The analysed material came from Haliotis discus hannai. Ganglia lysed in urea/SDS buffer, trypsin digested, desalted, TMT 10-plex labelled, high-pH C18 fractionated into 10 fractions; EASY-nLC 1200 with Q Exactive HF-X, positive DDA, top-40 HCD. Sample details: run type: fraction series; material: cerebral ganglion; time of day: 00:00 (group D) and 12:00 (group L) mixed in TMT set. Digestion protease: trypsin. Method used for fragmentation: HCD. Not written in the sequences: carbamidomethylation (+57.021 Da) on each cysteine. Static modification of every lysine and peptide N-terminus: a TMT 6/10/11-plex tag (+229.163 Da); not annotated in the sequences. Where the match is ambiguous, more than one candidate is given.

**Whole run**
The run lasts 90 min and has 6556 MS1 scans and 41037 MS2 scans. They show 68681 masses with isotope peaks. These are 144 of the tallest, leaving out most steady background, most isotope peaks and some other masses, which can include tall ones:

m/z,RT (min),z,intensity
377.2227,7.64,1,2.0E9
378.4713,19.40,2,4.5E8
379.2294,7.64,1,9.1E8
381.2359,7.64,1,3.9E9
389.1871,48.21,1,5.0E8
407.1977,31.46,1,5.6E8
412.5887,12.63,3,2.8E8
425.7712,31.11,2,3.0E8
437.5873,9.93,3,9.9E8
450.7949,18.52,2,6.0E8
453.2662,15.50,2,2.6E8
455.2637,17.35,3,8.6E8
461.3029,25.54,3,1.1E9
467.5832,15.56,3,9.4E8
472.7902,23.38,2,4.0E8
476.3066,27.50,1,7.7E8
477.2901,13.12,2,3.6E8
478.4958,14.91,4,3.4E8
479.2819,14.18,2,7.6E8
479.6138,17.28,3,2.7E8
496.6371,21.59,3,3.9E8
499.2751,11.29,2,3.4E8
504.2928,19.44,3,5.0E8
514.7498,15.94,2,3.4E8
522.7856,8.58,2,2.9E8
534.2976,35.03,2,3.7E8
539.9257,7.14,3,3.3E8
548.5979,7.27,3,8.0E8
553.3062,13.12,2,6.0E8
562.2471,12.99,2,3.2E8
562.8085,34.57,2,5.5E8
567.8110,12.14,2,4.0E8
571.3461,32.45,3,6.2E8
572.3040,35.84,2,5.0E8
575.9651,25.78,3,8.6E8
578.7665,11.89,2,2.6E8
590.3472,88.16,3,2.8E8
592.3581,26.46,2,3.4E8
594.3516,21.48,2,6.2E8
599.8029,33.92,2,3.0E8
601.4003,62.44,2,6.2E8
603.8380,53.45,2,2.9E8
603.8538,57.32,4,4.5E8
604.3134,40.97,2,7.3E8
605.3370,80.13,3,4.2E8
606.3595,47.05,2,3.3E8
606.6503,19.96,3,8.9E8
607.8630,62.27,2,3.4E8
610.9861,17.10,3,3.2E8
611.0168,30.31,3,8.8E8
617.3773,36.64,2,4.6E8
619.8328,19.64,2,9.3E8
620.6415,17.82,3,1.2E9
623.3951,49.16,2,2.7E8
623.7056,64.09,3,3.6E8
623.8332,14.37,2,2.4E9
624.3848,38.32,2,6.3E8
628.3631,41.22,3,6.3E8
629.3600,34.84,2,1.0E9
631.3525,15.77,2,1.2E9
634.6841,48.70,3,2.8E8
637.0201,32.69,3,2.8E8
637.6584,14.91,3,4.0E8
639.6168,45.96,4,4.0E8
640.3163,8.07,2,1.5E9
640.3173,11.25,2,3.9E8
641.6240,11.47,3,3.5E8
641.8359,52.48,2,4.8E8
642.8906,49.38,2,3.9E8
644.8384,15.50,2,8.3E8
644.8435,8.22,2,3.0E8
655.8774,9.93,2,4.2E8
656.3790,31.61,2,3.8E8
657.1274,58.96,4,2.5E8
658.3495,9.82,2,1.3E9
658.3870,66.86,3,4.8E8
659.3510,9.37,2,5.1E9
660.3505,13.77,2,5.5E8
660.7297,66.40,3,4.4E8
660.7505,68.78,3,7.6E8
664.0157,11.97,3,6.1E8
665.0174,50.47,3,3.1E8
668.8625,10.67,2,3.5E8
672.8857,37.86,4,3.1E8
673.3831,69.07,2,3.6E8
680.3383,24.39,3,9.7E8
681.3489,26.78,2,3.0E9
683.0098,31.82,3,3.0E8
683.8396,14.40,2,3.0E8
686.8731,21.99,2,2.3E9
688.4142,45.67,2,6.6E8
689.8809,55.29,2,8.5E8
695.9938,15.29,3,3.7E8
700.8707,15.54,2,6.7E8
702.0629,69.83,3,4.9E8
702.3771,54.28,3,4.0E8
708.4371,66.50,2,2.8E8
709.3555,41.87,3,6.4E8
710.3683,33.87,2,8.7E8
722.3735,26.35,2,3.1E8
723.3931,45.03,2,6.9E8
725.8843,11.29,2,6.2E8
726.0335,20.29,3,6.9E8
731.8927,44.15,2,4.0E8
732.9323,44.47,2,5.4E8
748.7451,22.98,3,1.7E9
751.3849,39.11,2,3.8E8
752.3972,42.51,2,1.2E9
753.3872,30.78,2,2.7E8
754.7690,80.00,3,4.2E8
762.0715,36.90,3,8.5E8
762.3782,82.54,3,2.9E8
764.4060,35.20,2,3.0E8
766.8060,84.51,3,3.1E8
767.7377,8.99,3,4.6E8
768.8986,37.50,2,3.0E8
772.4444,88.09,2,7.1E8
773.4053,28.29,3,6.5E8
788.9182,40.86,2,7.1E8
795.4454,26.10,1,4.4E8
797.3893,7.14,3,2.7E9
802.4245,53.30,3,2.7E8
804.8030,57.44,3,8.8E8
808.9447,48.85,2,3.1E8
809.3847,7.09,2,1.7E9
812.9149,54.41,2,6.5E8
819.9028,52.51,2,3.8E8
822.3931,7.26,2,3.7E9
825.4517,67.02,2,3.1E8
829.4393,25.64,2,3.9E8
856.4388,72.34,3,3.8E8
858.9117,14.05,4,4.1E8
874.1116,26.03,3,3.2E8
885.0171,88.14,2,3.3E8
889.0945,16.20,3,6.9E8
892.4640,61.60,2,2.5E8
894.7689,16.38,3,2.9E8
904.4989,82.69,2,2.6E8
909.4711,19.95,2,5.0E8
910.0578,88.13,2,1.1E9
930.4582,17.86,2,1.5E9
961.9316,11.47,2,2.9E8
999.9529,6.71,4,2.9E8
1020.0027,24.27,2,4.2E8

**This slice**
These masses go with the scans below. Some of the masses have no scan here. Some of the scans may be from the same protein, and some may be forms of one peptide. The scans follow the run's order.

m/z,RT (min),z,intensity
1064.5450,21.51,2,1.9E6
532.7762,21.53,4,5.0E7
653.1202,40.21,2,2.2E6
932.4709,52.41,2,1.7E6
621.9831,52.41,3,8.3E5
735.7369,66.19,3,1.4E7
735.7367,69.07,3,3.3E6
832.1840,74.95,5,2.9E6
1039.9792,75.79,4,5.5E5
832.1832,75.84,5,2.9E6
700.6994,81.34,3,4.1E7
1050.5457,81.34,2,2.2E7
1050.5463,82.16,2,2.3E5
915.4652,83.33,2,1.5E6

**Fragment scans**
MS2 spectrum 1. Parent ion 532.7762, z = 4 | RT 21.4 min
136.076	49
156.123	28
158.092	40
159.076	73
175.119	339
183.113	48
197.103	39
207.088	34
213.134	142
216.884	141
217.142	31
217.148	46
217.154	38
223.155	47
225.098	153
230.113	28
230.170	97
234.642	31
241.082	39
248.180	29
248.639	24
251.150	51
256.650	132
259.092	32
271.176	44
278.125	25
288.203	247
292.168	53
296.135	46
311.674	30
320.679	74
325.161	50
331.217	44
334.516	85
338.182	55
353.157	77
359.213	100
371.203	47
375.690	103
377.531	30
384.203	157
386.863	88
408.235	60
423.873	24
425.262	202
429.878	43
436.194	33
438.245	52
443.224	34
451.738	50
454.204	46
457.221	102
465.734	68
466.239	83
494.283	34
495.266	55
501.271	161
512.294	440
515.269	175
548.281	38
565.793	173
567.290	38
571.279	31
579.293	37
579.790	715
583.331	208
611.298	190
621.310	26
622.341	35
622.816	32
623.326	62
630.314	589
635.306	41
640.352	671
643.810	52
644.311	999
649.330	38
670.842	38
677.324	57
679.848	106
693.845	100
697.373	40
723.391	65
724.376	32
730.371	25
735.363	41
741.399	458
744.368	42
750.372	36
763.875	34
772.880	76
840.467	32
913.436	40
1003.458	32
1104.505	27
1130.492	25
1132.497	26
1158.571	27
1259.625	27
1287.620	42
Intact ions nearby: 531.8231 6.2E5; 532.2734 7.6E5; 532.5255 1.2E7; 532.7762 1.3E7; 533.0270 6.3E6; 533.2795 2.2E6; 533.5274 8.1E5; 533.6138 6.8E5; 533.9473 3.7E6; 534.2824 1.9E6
Assignment: EHDRYVEEVTGASHIR at M+1
Probability: 0.99
Lower-ranked matches: -
From: Hemocyanin type 1 (A0A7R6RYX0, Haliotis discus)
Fragment annotation: immonium Y at 136.076, y1-NH3+ at 158.092, internal-TG at 159.076, y1+ at 175.119, internal-SH-CO at 197.103, internal-SH-H2O at 207.088, y3++ at 213.134, internal-HI-CO at 223.155, internal-SH at 225.098, internal-TGA at 230.113, intact tag at 230.170, internal-EE-H2O at 241.082, b2++ at 248.639, internal-HI at 251.150, y4++ at 256.650, internal-EE at 259.092, y2-NH3+ at 271.176, internal-ASH-H2O at 278.125, y2+ at 288.203, y5++ at 292.168, internal-ASH at 296.135, y6-H2O++ at 311.674, y6++ at 320.679, a1+ at 331.217, internal-SHI at 338.182, internal-GASH at 353.157, b1+ at 359.213, y7++ at 371.203, b4-NH3++ at 375.690, b4++ at 384.203, b7+++ at 386.863, y3-NH3+ at 408.235, y3+ at 425.262, b8+++ at 429.878, b5-NH3++ at 457.221, b5++ at 465.734, b5++ isotope at 466.239, y4-H2O+ at 494.283, y4-NH3+ at 495.266, y4+ at 512.294, b6++ at 515.269, internal-RYVE at 548.281, b7-NH3++ at 571.279, b7++ at 579.790, y5+ at 583.331, b3+ at 611.298, y6-H2O+ at 622.341, y6-NH3+ at 623.326, b8-H2O++ at 635.306, y6+ at 640.352, b8++ at 644.311, b9++ at 693.845, y7-H2O+ at 723.391, y7-NH3+ at 724.376, b10-H2O++ at 735.363, y7+ at 741.399, b10++ at 744.368, b4-NH3+ at 750.372, b11-H2O++ at 763.875, b11++ at 772.880, y8+ at 840.467, b5-NH3+ at 913.436, b7+ at 1158.571, a8+ at 1259.625, b8+ at 1287.620

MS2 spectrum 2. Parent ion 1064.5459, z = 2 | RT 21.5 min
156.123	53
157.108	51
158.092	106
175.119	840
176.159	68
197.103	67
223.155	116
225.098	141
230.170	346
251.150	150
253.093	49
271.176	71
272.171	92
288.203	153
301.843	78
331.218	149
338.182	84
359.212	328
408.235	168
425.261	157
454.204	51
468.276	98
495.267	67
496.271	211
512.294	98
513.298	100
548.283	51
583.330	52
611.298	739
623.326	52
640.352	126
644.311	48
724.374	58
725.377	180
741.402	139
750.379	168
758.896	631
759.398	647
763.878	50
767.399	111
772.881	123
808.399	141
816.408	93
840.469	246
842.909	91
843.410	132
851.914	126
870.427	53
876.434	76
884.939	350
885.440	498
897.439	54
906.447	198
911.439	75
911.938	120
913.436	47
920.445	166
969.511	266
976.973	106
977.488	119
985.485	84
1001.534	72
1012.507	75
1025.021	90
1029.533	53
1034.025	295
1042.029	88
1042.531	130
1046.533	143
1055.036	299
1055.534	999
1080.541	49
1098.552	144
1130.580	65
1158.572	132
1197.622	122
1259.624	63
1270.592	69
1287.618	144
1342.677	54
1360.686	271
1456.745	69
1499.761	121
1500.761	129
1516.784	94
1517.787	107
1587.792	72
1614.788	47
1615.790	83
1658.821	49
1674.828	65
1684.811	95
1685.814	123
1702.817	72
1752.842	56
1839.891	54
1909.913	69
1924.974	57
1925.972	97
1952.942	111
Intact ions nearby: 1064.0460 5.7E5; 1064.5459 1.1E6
Assignment: EHDRYVEEVTGASHIR at M+1
Probability: 0.99
Lower-ranked matches: -
From: Hemocyanin type 1 (A0A7R6RYX0, Haliotis discus)
Fragment annotation: y1-H2O+ at 157.108, y1-NH3+ at 158.092, y1+ at 175.119, internal-SH-CO at 197.103, internal-HI-CO at 223.155, internal-SH at 225.098, intact tag at 230.170, internal-HI at 251.150, internal-HD at 253.093, y2-NH3+ at 271.176, y2+ at 288.203, a1+ at 331.218, internal-SHI at 338.182, b1+ at 359.212, y3-NH3+ at 408.235, y3+ at 425.261, a2+ at 468.276, y4-NH3+ at 495.267, b2+ at 496.271, y4+ at 512.294, y4+ isotope at 513.298, internal-RYVE at 548.283, y5+ at 583.330, b3+ at 611.298, y6-NH3+ at 623.326, y6+ at 640.352, b8++ at 644.311, y7-NH3+ at 724.374, y7-NH3+ isotope at 725.377, y7+ at 741.402, b4-NH3+ at 750.379, y13++ at 758.896, y13++ isotope at 759.398, b11-H2O++ at 763.878, b4+ at 767.399, b11++ at 772.881, b12++ at 808.399, y14++ at 816.408, y8+ at 840.469, b13-H2O++ at 842.909, b13-H2O++ isotope at 843.410, b13++ at 851.914, y15-NH3++ at 876.434, y15++ at 884.939, y15++ isotope at 885.440, b14-H2O++ at 911.439, b14-NH3++ at 911.938, b5-NH3+ at 913.436, b14++ at 920.445, y9+ at 969.511, a6+ at 1001.534, b6-NH3+ at 1012.507, b6+ at 1029.533, precursor-H2O++ at 1055.036, precursor-NH3++ at 1055.534, y10-H2O+ at 1080.541, y10+ at 1098.552, a7+ at 1130.580, b7+ at 1158.572, y11+ at 1197.622, a8+ at 1259.624, b8-NH3+ at 1270.592, b8+ at 1287.618, y12-H2O+ at 1342.677, y12+ at 1360.686, y13-NH3+ at 1499.761, y13-NH3+ isotope at 1500.761, y13+ at 1516.784, y13+ isotope at 1517.787, a12+ at 1587.792, y14-NH3+ at 1614.788, b12+ at 1615.790, a13+ at 1674.828, b13-H2O+ at 1684.811, b13-H2O+ isotope at 1685.814, b13+ at 1702.817, b14+ at 1839.891

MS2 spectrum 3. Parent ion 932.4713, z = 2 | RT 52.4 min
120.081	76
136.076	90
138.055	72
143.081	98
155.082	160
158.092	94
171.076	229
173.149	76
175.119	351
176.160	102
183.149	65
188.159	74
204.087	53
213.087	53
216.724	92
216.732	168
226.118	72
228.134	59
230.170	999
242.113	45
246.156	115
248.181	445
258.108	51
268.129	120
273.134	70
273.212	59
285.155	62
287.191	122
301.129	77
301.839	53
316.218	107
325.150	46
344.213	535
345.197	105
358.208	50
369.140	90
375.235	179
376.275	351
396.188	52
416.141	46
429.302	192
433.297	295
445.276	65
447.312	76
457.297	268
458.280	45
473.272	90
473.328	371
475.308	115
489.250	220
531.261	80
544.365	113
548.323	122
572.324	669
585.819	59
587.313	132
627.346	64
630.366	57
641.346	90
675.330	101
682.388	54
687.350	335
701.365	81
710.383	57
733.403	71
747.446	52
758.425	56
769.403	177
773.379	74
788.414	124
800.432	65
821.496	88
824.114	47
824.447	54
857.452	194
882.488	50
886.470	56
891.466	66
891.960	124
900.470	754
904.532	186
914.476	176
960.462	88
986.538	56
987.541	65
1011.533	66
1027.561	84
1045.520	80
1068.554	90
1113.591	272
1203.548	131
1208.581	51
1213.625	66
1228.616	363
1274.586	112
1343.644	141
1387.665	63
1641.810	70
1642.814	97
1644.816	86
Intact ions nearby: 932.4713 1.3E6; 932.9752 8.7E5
Assignment: NLN(deam)DLNLGEM(ox)ESLR
Probability: 0.98
Lower-ranked matches: -
From: Hemocyanin type 1 (A0A7R6RYX0, Haliotis discus)
Fragment annotation: y1-NH3+ at 158.092, y1+ at 175.119, intact tag at 230.170, internal-NLG at 285.155, a1+ at 316.218, b1+ at 344.213, y3-NH3+ at 358.208, y3+ at 375.235, a2+ at 429.302, b2+ at 457.297, b3+ at 572.324, y5-CH4SO+ at 587.313, b4+ at 687.350, y7-CH4SO+ at 773.379, b5+ at 800.432, precursor-CH4SO++ at 900.470, b6+ at 914.476, b7+ at 1027.561, y10-CH4SO+ at 1113.591, b9+ at 1213.625, y11-CH4SO+ at 1228.616, b10-NH3+ at 1343.644

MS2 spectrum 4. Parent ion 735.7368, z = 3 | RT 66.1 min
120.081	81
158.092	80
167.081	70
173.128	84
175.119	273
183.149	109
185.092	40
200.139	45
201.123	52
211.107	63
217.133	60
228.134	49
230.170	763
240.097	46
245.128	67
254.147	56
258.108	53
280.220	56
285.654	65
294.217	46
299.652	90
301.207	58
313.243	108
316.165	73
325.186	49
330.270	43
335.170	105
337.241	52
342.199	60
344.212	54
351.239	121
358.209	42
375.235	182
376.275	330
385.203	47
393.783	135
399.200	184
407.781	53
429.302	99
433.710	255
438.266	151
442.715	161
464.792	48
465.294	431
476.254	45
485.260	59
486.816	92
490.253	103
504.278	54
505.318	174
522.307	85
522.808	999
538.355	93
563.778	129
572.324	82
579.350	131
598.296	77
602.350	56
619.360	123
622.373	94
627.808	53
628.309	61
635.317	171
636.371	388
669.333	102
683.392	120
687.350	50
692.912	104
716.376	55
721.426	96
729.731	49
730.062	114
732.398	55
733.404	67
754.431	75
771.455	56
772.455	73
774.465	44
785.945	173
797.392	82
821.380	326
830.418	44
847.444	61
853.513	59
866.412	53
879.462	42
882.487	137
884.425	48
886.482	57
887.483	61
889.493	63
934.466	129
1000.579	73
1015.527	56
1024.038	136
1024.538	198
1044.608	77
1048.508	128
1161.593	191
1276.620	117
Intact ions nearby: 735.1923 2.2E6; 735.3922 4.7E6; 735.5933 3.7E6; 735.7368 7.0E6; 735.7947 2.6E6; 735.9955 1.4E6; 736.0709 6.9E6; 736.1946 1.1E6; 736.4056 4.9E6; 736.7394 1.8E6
Assignment: KNLN(deam)DLNLGEMESLR
Probability: 0.99
Lower-ranked matches: -
From: Hemocyanin type 1 (A0A7R6RYX0, Haliotis discus)
Fragment annotation: y1-NH3+ at 158.092, y1+ at 175.119, intact tag at 230.170, b1++ at 294.217, b2++ at 351.239, y3-NH3+ at 358.209, y3+ at 375.235, b3++ at 407.781, b4++ at 465.294, y4+ at 504.278, b5++ at 522.808, b6++ at 579.350, y5+ at 635.317, b7++ at 636.371, b8++ at 692.912, b9++ at 721.426, precursor-H2O+++ at 729.731, precursor-NH3+++ at 730.062, b10++ at 785.945, y7+ at 821.380, y8+ at 934.466, b5+ at 1044.608, y9+ at 1048.508, y10+ at 1161.593, y11+ at 1276.620

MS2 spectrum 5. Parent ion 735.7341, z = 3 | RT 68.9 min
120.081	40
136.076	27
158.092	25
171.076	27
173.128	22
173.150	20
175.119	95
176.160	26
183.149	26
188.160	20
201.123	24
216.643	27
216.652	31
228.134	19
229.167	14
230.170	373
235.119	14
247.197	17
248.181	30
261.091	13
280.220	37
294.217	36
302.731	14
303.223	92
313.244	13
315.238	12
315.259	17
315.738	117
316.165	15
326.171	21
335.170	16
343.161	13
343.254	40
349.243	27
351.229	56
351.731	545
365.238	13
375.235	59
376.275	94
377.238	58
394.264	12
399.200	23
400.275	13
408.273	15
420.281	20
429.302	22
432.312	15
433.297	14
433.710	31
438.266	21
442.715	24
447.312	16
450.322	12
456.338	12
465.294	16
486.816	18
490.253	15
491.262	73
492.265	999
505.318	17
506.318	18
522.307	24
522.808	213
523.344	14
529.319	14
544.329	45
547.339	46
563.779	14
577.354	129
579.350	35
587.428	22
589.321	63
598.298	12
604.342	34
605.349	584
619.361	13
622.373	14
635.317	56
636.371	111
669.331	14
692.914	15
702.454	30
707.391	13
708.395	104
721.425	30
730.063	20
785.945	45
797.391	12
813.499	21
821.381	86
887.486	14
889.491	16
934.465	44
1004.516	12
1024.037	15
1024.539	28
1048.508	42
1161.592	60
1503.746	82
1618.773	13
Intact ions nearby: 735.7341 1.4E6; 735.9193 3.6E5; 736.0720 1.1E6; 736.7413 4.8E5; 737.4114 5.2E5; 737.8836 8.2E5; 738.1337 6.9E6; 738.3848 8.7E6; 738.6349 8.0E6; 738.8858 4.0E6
Same precursor as scan 4, but 3 min later. A modification may sit on another residue here, which would move the fragments between the two sites. The peaks in common include that scan's b10++, y1+, y3+, y5+, y7+, y8+, y9+ and y10+.
Assignment: KN(deam)LNDLNLGEMESLR
Probability: 0.99
Lower-ranked matches: -
From: Hemocyanin type 1 (A0A7R6RYX0, Haliotis discus)
Fragment annotation: y1-NH3+ at 158.092, y1+ at 175.119, intact tag at 230.170, b1++ at 294.217, internal-N(deam)LN at 343.161, b2++ at 351.731, y3+ at 375.235, b3++ at 408.273, b4++ at 465.294, b5++ at 522.808, b6++ at 579.350, b1+ at 587.428, y5+ at 635.317, b7++ at 636.371, b8++ at 692.914, b2+ at 702.454, b9++ at 721.425, precursor-NH3+++ at 730.063, b10++ at 785.945, y7+ at 821.381, y8+ at 934.465, y9+ at 1048.508, y10+ at 1161.592, y13+ at 1503.746, y14+ at 1618.773

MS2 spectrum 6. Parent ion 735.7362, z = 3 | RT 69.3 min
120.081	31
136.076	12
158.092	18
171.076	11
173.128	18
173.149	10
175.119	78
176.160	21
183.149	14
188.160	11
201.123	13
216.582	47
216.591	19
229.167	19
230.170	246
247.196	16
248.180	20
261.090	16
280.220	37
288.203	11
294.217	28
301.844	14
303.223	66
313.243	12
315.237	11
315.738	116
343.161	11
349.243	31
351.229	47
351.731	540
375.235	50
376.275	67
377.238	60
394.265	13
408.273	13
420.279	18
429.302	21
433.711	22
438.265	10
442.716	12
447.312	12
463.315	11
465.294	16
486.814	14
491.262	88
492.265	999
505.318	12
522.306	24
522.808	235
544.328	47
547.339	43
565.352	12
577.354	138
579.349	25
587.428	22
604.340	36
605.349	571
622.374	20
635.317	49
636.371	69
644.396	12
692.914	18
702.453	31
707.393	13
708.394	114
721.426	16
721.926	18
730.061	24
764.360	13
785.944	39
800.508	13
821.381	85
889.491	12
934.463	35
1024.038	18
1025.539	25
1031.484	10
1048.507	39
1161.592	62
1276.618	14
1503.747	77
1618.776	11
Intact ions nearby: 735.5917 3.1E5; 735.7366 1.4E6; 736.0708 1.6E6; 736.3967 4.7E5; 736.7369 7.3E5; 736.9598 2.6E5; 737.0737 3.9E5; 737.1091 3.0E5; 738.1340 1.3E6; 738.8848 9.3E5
Same precursor as scan 4, but 3 min later. A modification may sit on another residue here, which would move the fragments between the two sites. Recurring here: scan 4's y1+, y3+, y5+, y7+, y8+, y9+, y10+ and y11+.
Assignment: KN(deam)LNDLNLGEMESLR
Probability: 0.99
Lower-ranked matches: -
From: Hemocyanin type 1 (A0A7R6RYX0, Haliotis discus)
Fragment annotation: y1-NH3+ at 158.092, y1+ at 175.119, intact tag at 230.170, y2+ at 288.203, b1++ at 294.217, internal-N(deam)LN at 343.161, b2++ at 351.731, y3+ at 375.235, b3++ at 408.273, b4++ at 465.294, b5++ at 522.808, b6++ at 579.349, b1+ at 587.428, y5+ at 635.317, b7++ at 636.371, b8++ at 692.914, b2+ at 702.453, b9++ at 721.426, b9++ isotope at 721.926, precursor-NH3+++ at 730.061, y6+ at 764.360, b10++ at 785.944, y7+ at 821.381, y8+ at 934.463, y9-NH3+ at 1031.484, y9+ at 1048.507, y10+ at 1161.592, y11+ at 1276.618, y13+ at 1503.747, y14+ at 1618.776

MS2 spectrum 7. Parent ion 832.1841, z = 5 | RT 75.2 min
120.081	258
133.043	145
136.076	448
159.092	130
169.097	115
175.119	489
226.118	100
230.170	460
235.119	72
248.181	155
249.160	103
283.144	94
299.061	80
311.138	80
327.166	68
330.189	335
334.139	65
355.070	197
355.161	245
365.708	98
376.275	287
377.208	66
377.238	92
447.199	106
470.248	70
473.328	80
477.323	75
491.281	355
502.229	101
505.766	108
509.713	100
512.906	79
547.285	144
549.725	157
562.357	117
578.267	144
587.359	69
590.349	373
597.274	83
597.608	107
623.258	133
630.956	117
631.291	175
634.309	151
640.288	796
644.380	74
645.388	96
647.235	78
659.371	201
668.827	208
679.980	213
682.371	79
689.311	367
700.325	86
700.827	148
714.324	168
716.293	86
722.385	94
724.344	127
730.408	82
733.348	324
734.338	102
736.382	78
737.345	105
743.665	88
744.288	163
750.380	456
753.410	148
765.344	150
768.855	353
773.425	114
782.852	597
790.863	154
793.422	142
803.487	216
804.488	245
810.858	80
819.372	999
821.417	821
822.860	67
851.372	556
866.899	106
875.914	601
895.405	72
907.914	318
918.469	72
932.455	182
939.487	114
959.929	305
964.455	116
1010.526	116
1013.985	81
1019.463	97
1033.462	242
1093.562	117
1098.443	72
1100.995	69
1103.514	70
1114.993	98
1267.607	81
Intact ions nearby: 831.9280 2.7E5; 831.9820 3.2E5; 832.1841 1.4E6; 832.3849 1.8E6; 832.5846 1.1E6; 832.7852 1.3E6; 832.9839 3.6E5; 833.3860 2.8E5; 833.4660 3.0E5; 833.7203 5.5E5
Assignment: FNVCAPPHDCHPAGEFYLLGDENEMAWAYDRVF
Probability: 0.85
Lower-ranked matches: -
From: Hemocyanin type 1 (A0A7R6RYX0, Haliotis discus)
Fragment annotation: immonium F at 120.081, immonium C(cam) at 133.043, immonium Y at 136.076, immonium W at 159.092, internal-PAG at 226.118, intact tag at 230.170, internal-GEF at 334.139, internal-PAGE at 355.161, b1+ at 377.238, internal-PPHD at 447.199, b2+ at 491.281, internal-PAGEF at 502.229, a3+ at 562.357, b13+++ at 578.267, b3+ at 590.349, b14+++ at 597.274, b14+++ isotope at 597.608, b9++ at 634.309, b15+++ at 640.288, internal-PHDCH at 647.235, b16+++ at 689.311, b10++ at 714.324, a4+ at 722.385, b4-NH3+ at 733.348, b17+++ at 743.665, internal-PPHDCH at 744.288, b4+ at 750.380, b11++ at 782.852, a5+ at 793.422, b5+ at 821.417, b12-NH3++ at 822.860, b13++ at 866.899, b14++ at 895.405, b6+ at 918.469, b15++ at 959.929, b16++ at 1033.462, b17++ at 1114.993, b9+ at 1267.607

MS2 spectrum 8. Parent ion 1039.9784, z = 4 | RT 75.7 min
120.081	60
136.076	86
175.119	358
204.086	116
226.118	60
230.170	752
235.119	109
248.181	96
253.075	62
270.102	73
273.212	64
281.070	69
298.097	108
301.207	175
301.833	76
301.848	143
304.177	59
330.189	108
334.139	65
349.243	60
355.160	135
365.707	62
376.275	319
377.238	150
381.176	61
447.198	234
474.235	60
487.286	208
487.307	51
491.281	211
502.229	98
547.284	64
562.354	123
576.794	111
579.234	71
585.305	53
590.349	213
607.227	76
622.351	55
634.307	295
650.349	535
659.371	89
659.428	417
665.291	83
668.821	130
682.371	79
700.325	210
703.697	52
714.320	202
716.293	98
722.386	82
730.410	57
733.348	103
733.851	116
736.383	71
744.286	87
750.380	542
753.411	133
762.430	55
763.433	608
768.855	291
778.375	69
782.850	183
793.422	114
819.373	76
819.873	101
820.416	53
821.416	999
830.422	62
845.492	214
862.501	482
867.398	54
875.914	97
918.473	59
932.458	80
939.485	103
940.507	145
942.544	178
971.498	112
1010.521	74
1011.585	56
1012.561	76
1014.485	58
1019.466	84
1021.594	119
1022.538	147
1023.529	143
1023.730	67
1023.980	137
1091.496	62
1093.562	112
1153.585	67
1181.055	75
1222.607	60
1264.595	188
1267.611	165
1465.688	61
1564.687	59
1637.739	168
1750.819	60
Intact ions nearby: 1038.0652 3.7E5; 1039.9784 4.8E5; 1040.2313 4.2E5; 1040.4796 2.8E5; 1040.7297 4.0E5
The same neutral mass as scan 7, in a different charge state and at about the same time. Shared peaks include that scan's b3+, b4+, b5+, b6+, b9+, b9++, b10++ and b11++.
Assignment: FNVCAPPHDCHPAGEFYLLGDENEMAWAYDRVF
Probability: 0.85
Lower-ranked matches: -
From: Hemocyanin type 1 (A0A7R6RYX0, Haliotis discus)
Fragment annotation: immonium F at 120.081, immonium Y at 136.076, internal-PAG at 226.118, intact tag at 230.170, internal-GEF at 334.139, a1+ at 349.243, internal-PAGE at 355.160, b1+ at 377.238, internal-PPHD at 447.198, b2+ at 491.281, internal-PAGEF at 502.229, a3+ at 562.354, b8++ at 576.794, b3+ at 590.349, internal-PPHDC at 607.227, b9++ at 634.307, internal-PAGEFY at 665.291, b10++ at 714.320, a4+ at 722.386, b4-NH3+ at 733.348, internal-PPHDCH at 744.286, b4+ at 750.380, b11++ at 782.850, a5+ at 793.422, b5+ at 821.416, b6+ at 918.473, b9+ at 1267.611, b11+ at 1564.687

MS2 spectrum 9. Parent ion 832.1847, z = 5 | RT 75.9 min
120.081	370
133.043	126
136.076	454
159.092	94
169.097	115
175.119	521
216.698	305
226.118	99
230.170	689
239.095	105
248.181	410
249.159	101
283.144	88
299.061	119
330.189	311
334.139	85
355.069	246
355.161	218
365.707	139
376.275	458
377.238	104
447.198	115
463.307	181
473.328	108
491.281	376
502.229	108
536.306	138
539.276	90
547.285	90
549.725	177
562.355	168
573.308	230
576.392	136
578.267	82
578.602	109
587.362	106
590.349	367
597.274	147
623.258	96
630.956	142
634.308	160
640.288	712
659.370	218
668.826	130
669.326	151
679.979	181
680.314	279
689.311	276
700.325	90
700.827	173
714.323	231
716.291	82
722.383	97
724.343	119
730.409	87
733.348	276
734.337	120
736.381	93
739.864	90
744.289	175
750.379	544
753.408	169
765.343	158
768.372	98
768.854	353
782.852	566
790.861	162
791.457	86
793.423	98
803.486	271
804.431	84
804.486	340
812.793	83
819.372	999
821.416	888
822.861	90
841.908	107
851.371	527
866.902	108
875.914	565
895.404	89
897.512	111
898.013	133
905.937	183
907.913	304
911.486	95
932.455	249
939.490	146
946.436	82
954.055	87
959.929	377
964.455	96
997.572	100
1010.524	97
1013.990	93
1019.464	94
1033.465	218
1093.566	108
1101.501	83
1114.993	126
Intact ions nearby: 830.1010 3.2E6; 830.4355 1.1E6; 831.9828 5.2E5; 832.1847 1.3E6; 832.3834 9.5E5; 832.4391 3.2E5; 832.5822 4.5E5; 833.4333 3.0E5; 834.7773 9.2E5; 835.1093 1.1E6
Same neutral mass as scan 8, in a different charge state and at about the same time. The peaks in common include that scan's b1+, b2+, b3+, b4+, b5+, b9++, b10++ and b11++.
Assignment: FNVCAPPHDCHPAGEFYLLGDENEMAWAYDRVF
Probability: 0.85
Lower-ranked matches: -
From: Hemocyanin type 1 (A0A7R6RYX0, Haliotis discus)
Fragment annotation: immonium F at 120.081, immonium C(cam) at 133.043, immonium Y at 136.076, immonium W at 159.092, internal-PAG at 226.118, intact tag at 230.170, internal-GEF at 334.139, internal-PAGE at 355.161, b1+ at 377.238, internal-PPHD at 447.198, b2+ at 491.281, internal-PAGEF at 502.229, a3+ at 562.355, b13+++ at 578.267, b13+++ isotope at 578.602, b3+ at 590.349, b14+++ at 597.274, b9++ at 634.308, b15+++ at 640.288, b16+++ at 689.311, b10++ at 714.323, a4+ at 722.383, b4-NH3+ at 733.348, internal-PPHDCH at 744.289, b4+ at 750.379, b11++ at 782.852, a5+ at 793.423, b5+ at 821.416, b12-NH3++ at 822.861, b13++ at 866.902, b14++ at 895.404, b15++ at 959.929, b16++ at 1033.465, b17++ at 1114.993

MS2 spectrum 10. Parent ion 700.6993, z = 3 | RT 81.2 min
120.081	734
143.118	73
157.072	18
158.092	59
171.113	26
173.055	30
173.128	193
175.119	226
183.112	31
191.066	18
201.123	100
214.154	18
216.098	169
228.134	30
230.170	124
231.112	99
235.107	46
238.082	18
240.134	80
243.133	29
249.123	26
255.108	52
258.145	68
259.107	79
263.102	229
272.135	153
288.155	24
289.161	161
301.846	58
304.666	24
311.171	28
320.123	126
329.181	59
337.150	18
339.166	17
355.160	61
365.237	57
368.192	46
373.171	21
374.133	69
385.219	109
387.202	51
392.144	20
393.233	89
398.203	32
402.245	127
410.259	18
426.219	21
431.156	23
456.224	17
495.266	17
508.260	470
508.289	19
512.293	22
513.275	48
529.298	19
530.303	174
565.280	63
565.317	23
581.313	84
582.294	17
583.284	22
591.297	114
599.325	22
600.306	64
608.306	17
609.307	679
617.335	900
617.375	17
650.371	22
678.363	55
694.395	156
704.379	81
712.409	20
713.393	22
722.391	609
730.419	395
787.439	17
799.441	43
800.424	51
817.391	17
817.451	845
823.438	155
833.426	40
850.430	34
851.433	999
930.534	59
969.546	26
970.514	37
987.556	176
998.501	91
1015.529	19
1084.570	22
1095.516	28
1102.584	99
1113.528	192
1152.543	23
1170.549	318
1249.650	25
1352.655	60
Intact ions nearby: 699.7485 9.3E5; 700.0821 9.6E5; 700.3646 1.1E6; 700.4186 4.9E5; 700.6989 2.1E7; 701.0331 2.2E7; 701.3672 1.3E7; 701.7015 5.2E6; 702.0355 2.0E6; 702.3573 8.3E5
Assignment: YDTLEFN(deam)GLSISQLNR
Probability: 0.99
Lower-ranked matches: -
From: Hemocyanin type 1 (A0A7R6RYX0, Haliotis discus)
Fragment annotation: immonium F at 120.081, internal-GL-CO at 143.118, y1-NH3+ at 158.092, internal-GL at 171.113, internal-N(deam)G at 173.055, internal-LS-CO at 173.128, y1+ at 175.119, internal-LS-H2O at 183.112, internal-LS at 201.123, internal-SQ at 216.098, internal-LN at 228.134, intact tag at 230.170, internal-FN(deam)-CO at 235.107, internal-GLS-H2O at 240.134, internal-LE at 243.133, internal-GLS at 258.145, internal-FN(deam) at 263.102, y2-NH3+ at 272.135, internal-SIS at 288.155, y2+ at 289.161, internal-ISQ-H2O at 311.171, internal-FN(deam)G at 320.123, internal-ISQ at 329.181, a1+ at 365.237, internal-N(deam)GLS at 373.171, internal-EFN(deam)-H2O at 374.133, y3-NH3+ at 385.219, internal-EFN(deam) at 392.144, b1+ at 393.233, y3+ at 402.245, b2+ at 508.260, y4-H2O+ at 512.293, y4-NH3+ at 513.275, y4+ at 530.303, a3+ at 581.313, b3-H2O+ at 591.297, y5-H2O+ at 599.325, y5-NH3+ at 600.306, b3+ at 609.307, y5+ at 617.335, a4+ at 694.395, b4-H2O+ at 704.379, y6-H2O+ at 712.409, y6-NH3+ at 713.393, b4+ at 722.391, y6+ at 730.419, y7-H2O+ at 799.441, y7-NH3+ at 800.424, y7+ at 817.451, a5+ at 823.438, b5-H2O+ at 833.426, b5+ at 851.433, y8+ at 930.534, y9-H2O+ at 969.546, y9+ at 987.556, b6+ at 998.501, y10-H2O+ at 1084.570, b7-H2O+ at 1095.516, y10+ at 1102.584, b7+ at 1113.528, b8-H2O+ at 1152.543, b8+ at 1170.549, y11+ at 1249.650, b10-H2O+ at 1352.655

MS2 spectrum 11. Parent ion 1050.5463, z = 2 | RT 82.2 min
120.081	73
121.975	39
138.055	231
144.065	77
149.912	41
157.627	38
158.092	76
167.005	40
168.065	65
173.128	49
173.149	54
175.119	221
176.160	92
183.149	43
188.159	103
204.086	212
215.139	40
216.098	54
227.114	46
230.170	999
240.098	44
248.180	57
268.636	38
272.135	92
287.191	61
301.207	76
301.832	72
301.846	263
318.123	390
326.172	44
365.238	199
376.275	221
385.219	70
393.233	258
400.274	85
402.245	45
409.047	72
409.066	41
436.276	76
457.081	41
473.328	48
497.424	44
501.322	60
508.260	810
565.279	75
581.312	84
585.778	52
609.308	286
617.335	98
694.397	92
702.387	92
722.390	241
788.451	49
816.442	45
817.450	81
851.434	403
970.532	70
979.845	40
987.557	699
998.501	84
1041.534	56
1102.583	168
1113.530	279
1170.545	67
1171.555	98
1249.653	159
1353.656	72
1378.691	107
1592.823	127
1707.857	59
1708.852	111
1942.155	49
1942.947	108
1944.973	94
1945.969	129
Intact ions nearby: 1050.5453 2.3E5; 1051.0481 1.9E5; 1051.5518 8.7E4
The same neutral mass as scan 10, at another charge. Recurring here: scan 10's b8+, y1+, y3+, y5+, y7+, y9+, y10+ and y11+.
Assignment: YDTLEFN(deam)GLSISQLNR
Probability: 0.99
Lower-ranked matches: -
From: Hemocyanin type 1 (A0A7R6RYX0, Haliotis discus)
Fragment annotation: immonium F at 120.081, y1-NH3+ at 158.092, y1+ at 175.119, internal-TL at 215.139, internal-SQ at 216.098, intact tag at 230.170, y2-NH3+ at 272.135, a1+ at 365.238, y3-NH3+ at 385.219, b1+ at 393.233, y3+ at 402.245, b2+ at 508.260, a3+ at 581.312, b3+ at 609.308, y5+ at 617.335, a4+ at 694.397, b4+ at 722.390, y7+ at 817.450, b5+ at 851.434, y9-NH3+ at 970.532, y9+ at 987.557, b6+ at 998.501, precursor-H2O++ at 1041.534, y10+ at 1102.583, b7+ at 1113.530, b8+ at 1170.545, y11+ at 1249.653, y12+ at 1378.691, y14+ at 1592.823, y15+ at 1707.857, y15+ isotope at 1708.852

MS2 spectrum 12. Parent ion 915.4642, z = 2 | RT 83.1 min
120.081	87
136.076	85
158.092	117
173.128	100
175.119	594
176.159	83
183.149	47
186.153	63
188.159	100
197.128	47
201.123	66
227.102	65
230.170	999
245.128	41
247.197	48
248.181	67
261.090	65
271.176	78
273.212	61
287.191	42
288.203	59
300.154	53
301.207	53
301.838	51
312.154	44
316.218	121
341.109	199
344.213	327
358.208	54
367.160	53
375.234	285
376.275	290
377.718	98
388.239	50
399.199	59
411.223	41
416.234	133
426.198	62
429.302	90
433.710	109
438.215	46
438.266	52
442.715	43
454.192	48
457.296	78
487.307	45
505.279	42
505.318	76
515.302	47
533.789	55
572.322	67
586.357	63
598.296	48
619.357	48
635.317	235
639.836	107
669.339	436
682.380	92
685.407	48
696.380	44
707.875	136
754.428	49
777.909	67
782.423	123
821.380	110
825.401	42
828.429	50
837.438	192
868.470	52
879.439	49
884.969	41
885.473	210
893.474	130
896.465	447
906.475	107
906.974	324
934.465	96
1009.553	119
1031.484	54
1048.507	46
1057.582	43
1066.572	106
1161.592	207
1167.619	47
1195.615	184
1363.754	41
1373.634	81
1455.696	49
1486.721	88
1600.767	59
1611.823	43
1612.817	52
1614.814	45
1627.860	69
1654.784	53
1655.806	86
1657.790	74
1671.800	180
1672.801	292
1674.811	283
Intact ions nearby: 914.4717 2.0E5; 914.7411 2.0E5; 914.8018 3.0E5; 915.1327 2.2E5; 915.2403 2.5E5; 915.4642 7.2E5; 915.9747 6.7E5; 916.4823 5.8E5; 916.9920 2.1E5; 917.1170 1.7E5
Against scan 3, the neutral mass is about 34.01 Da lighter. The peaks in common include scan 3's b1+, b2+, y1+ and y3+.
Assignment: NLN(-nh3)DLNLGEMESLR
Probability: 0.75
Lower-ranked matches: -
From: Hemocyanin type 1 (A0A7R6RYX0, Haliotis discus), if the peptide is right
Fragment annotation: y1-NH3+ at 158.092, y1+ at 175.119, intact tag at 230.170, y2-NH3+ at 271.176, y2+ at 288.203, internal-LGE at 300.154, a1+ at 316.218, b1+ at 344.213, y3-NH3+ at 358.208, y3+ at 375.234, a2+ at 429.302, b2+ at 457.296, y5+ at 635.317, b4+ at 669.339, a5+ at 754.428, b5+ at 782.423, y7+ at 821.380, a6+ at 868.470, b6-NH3+ at 879.439, b6+ at 896.465, y8+ at 934.465, b7+ at 1009.553, y9-NH3+ at 1031.484, y9+ at 1048.507, b8+ at 1066.572, y10+ at 1161.592, a9+ at 1167.619, b9+ at 1195.615, y12+ at 1373.634, b11+ at 1455.696, y13+ at 1486.721, b13+ at 1655.806

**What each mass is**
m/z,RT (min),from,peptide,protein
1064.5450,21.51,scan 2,EHDRYVEEVTGASHIR at M+1,Hemocyanin type 1 (A0A7R6RYX0)
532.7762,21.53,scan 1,EHDRYVEEVTGASHIR at M+1,Hemocyanin type 1 (A0A7R6RYX0)
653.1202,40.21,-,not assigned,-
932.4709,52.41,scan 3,NLN(deam)DLNLGEM(ox)ESLR,Hemocyanin type 1 (A0A7R6RYX0)
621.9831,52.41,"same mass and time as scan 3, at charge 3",NLN(deam)DLNLGEM(ox)ESLR,Hemocyanin type 1 (A0A7R6RYX0)
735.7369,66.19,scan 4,KNLN(deam)DLNLGEMESLR,Hemocyanin type 1 (A0A7R6RYX0)
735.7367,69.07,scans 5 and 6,KN(deam)LNDLNLGEMESLR,Hemocyanin type 1 (A0A7R6RYX0)
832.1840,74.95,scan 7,FNVCAPPHDCHPAGEFYLLGDENEMAWAYDRVF,Hemocyanin type 1 (A0A7R6RYX0)
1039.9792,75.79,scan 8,FNVCAPPHDCHPAGEFYLLGDENEMAWAYDRVF,Hemocyanin type 1 (A0A7R6RYX0)
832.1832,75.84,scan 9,FNVCAPPHDCHPAGEFYLLGDENEMAWAYDRVF,Hemocyanin type 1 (A0A7R6RYX0)
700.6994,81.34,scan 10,YDTLEFN(deam)GLSISQLNR,Hemocyanin type 1 (A0A7R6RYX0)
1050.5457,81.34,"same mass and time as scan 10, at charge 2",YDTLEFN(deam)GLSISQLNR,Hemocyanin type 1 (A0A7R6RYX0)
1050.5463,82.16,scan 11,YDTLEFN(deam)GLSISQLNR,Hemocyanin type 1 (A0A7R6RYX0)
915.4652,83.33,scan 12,NLN(-nh3)DLNLGEMESLR (uncertain),"Hemocyanin type 1 (A0A7R6RYX0), if the peptide is right"

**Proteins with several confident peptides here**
- Scans 1, 2, 3, 4, 5, 6, 7, 8, 9, 10 and 11: 5 peptides of Hemocyanin type 1 (A0A7R6RYX0, Haliotis discus). These scans cover residues 1133-1148, 1176-1208 and 1261-1291 of its 3420 residues. Scan 12 may belong here too.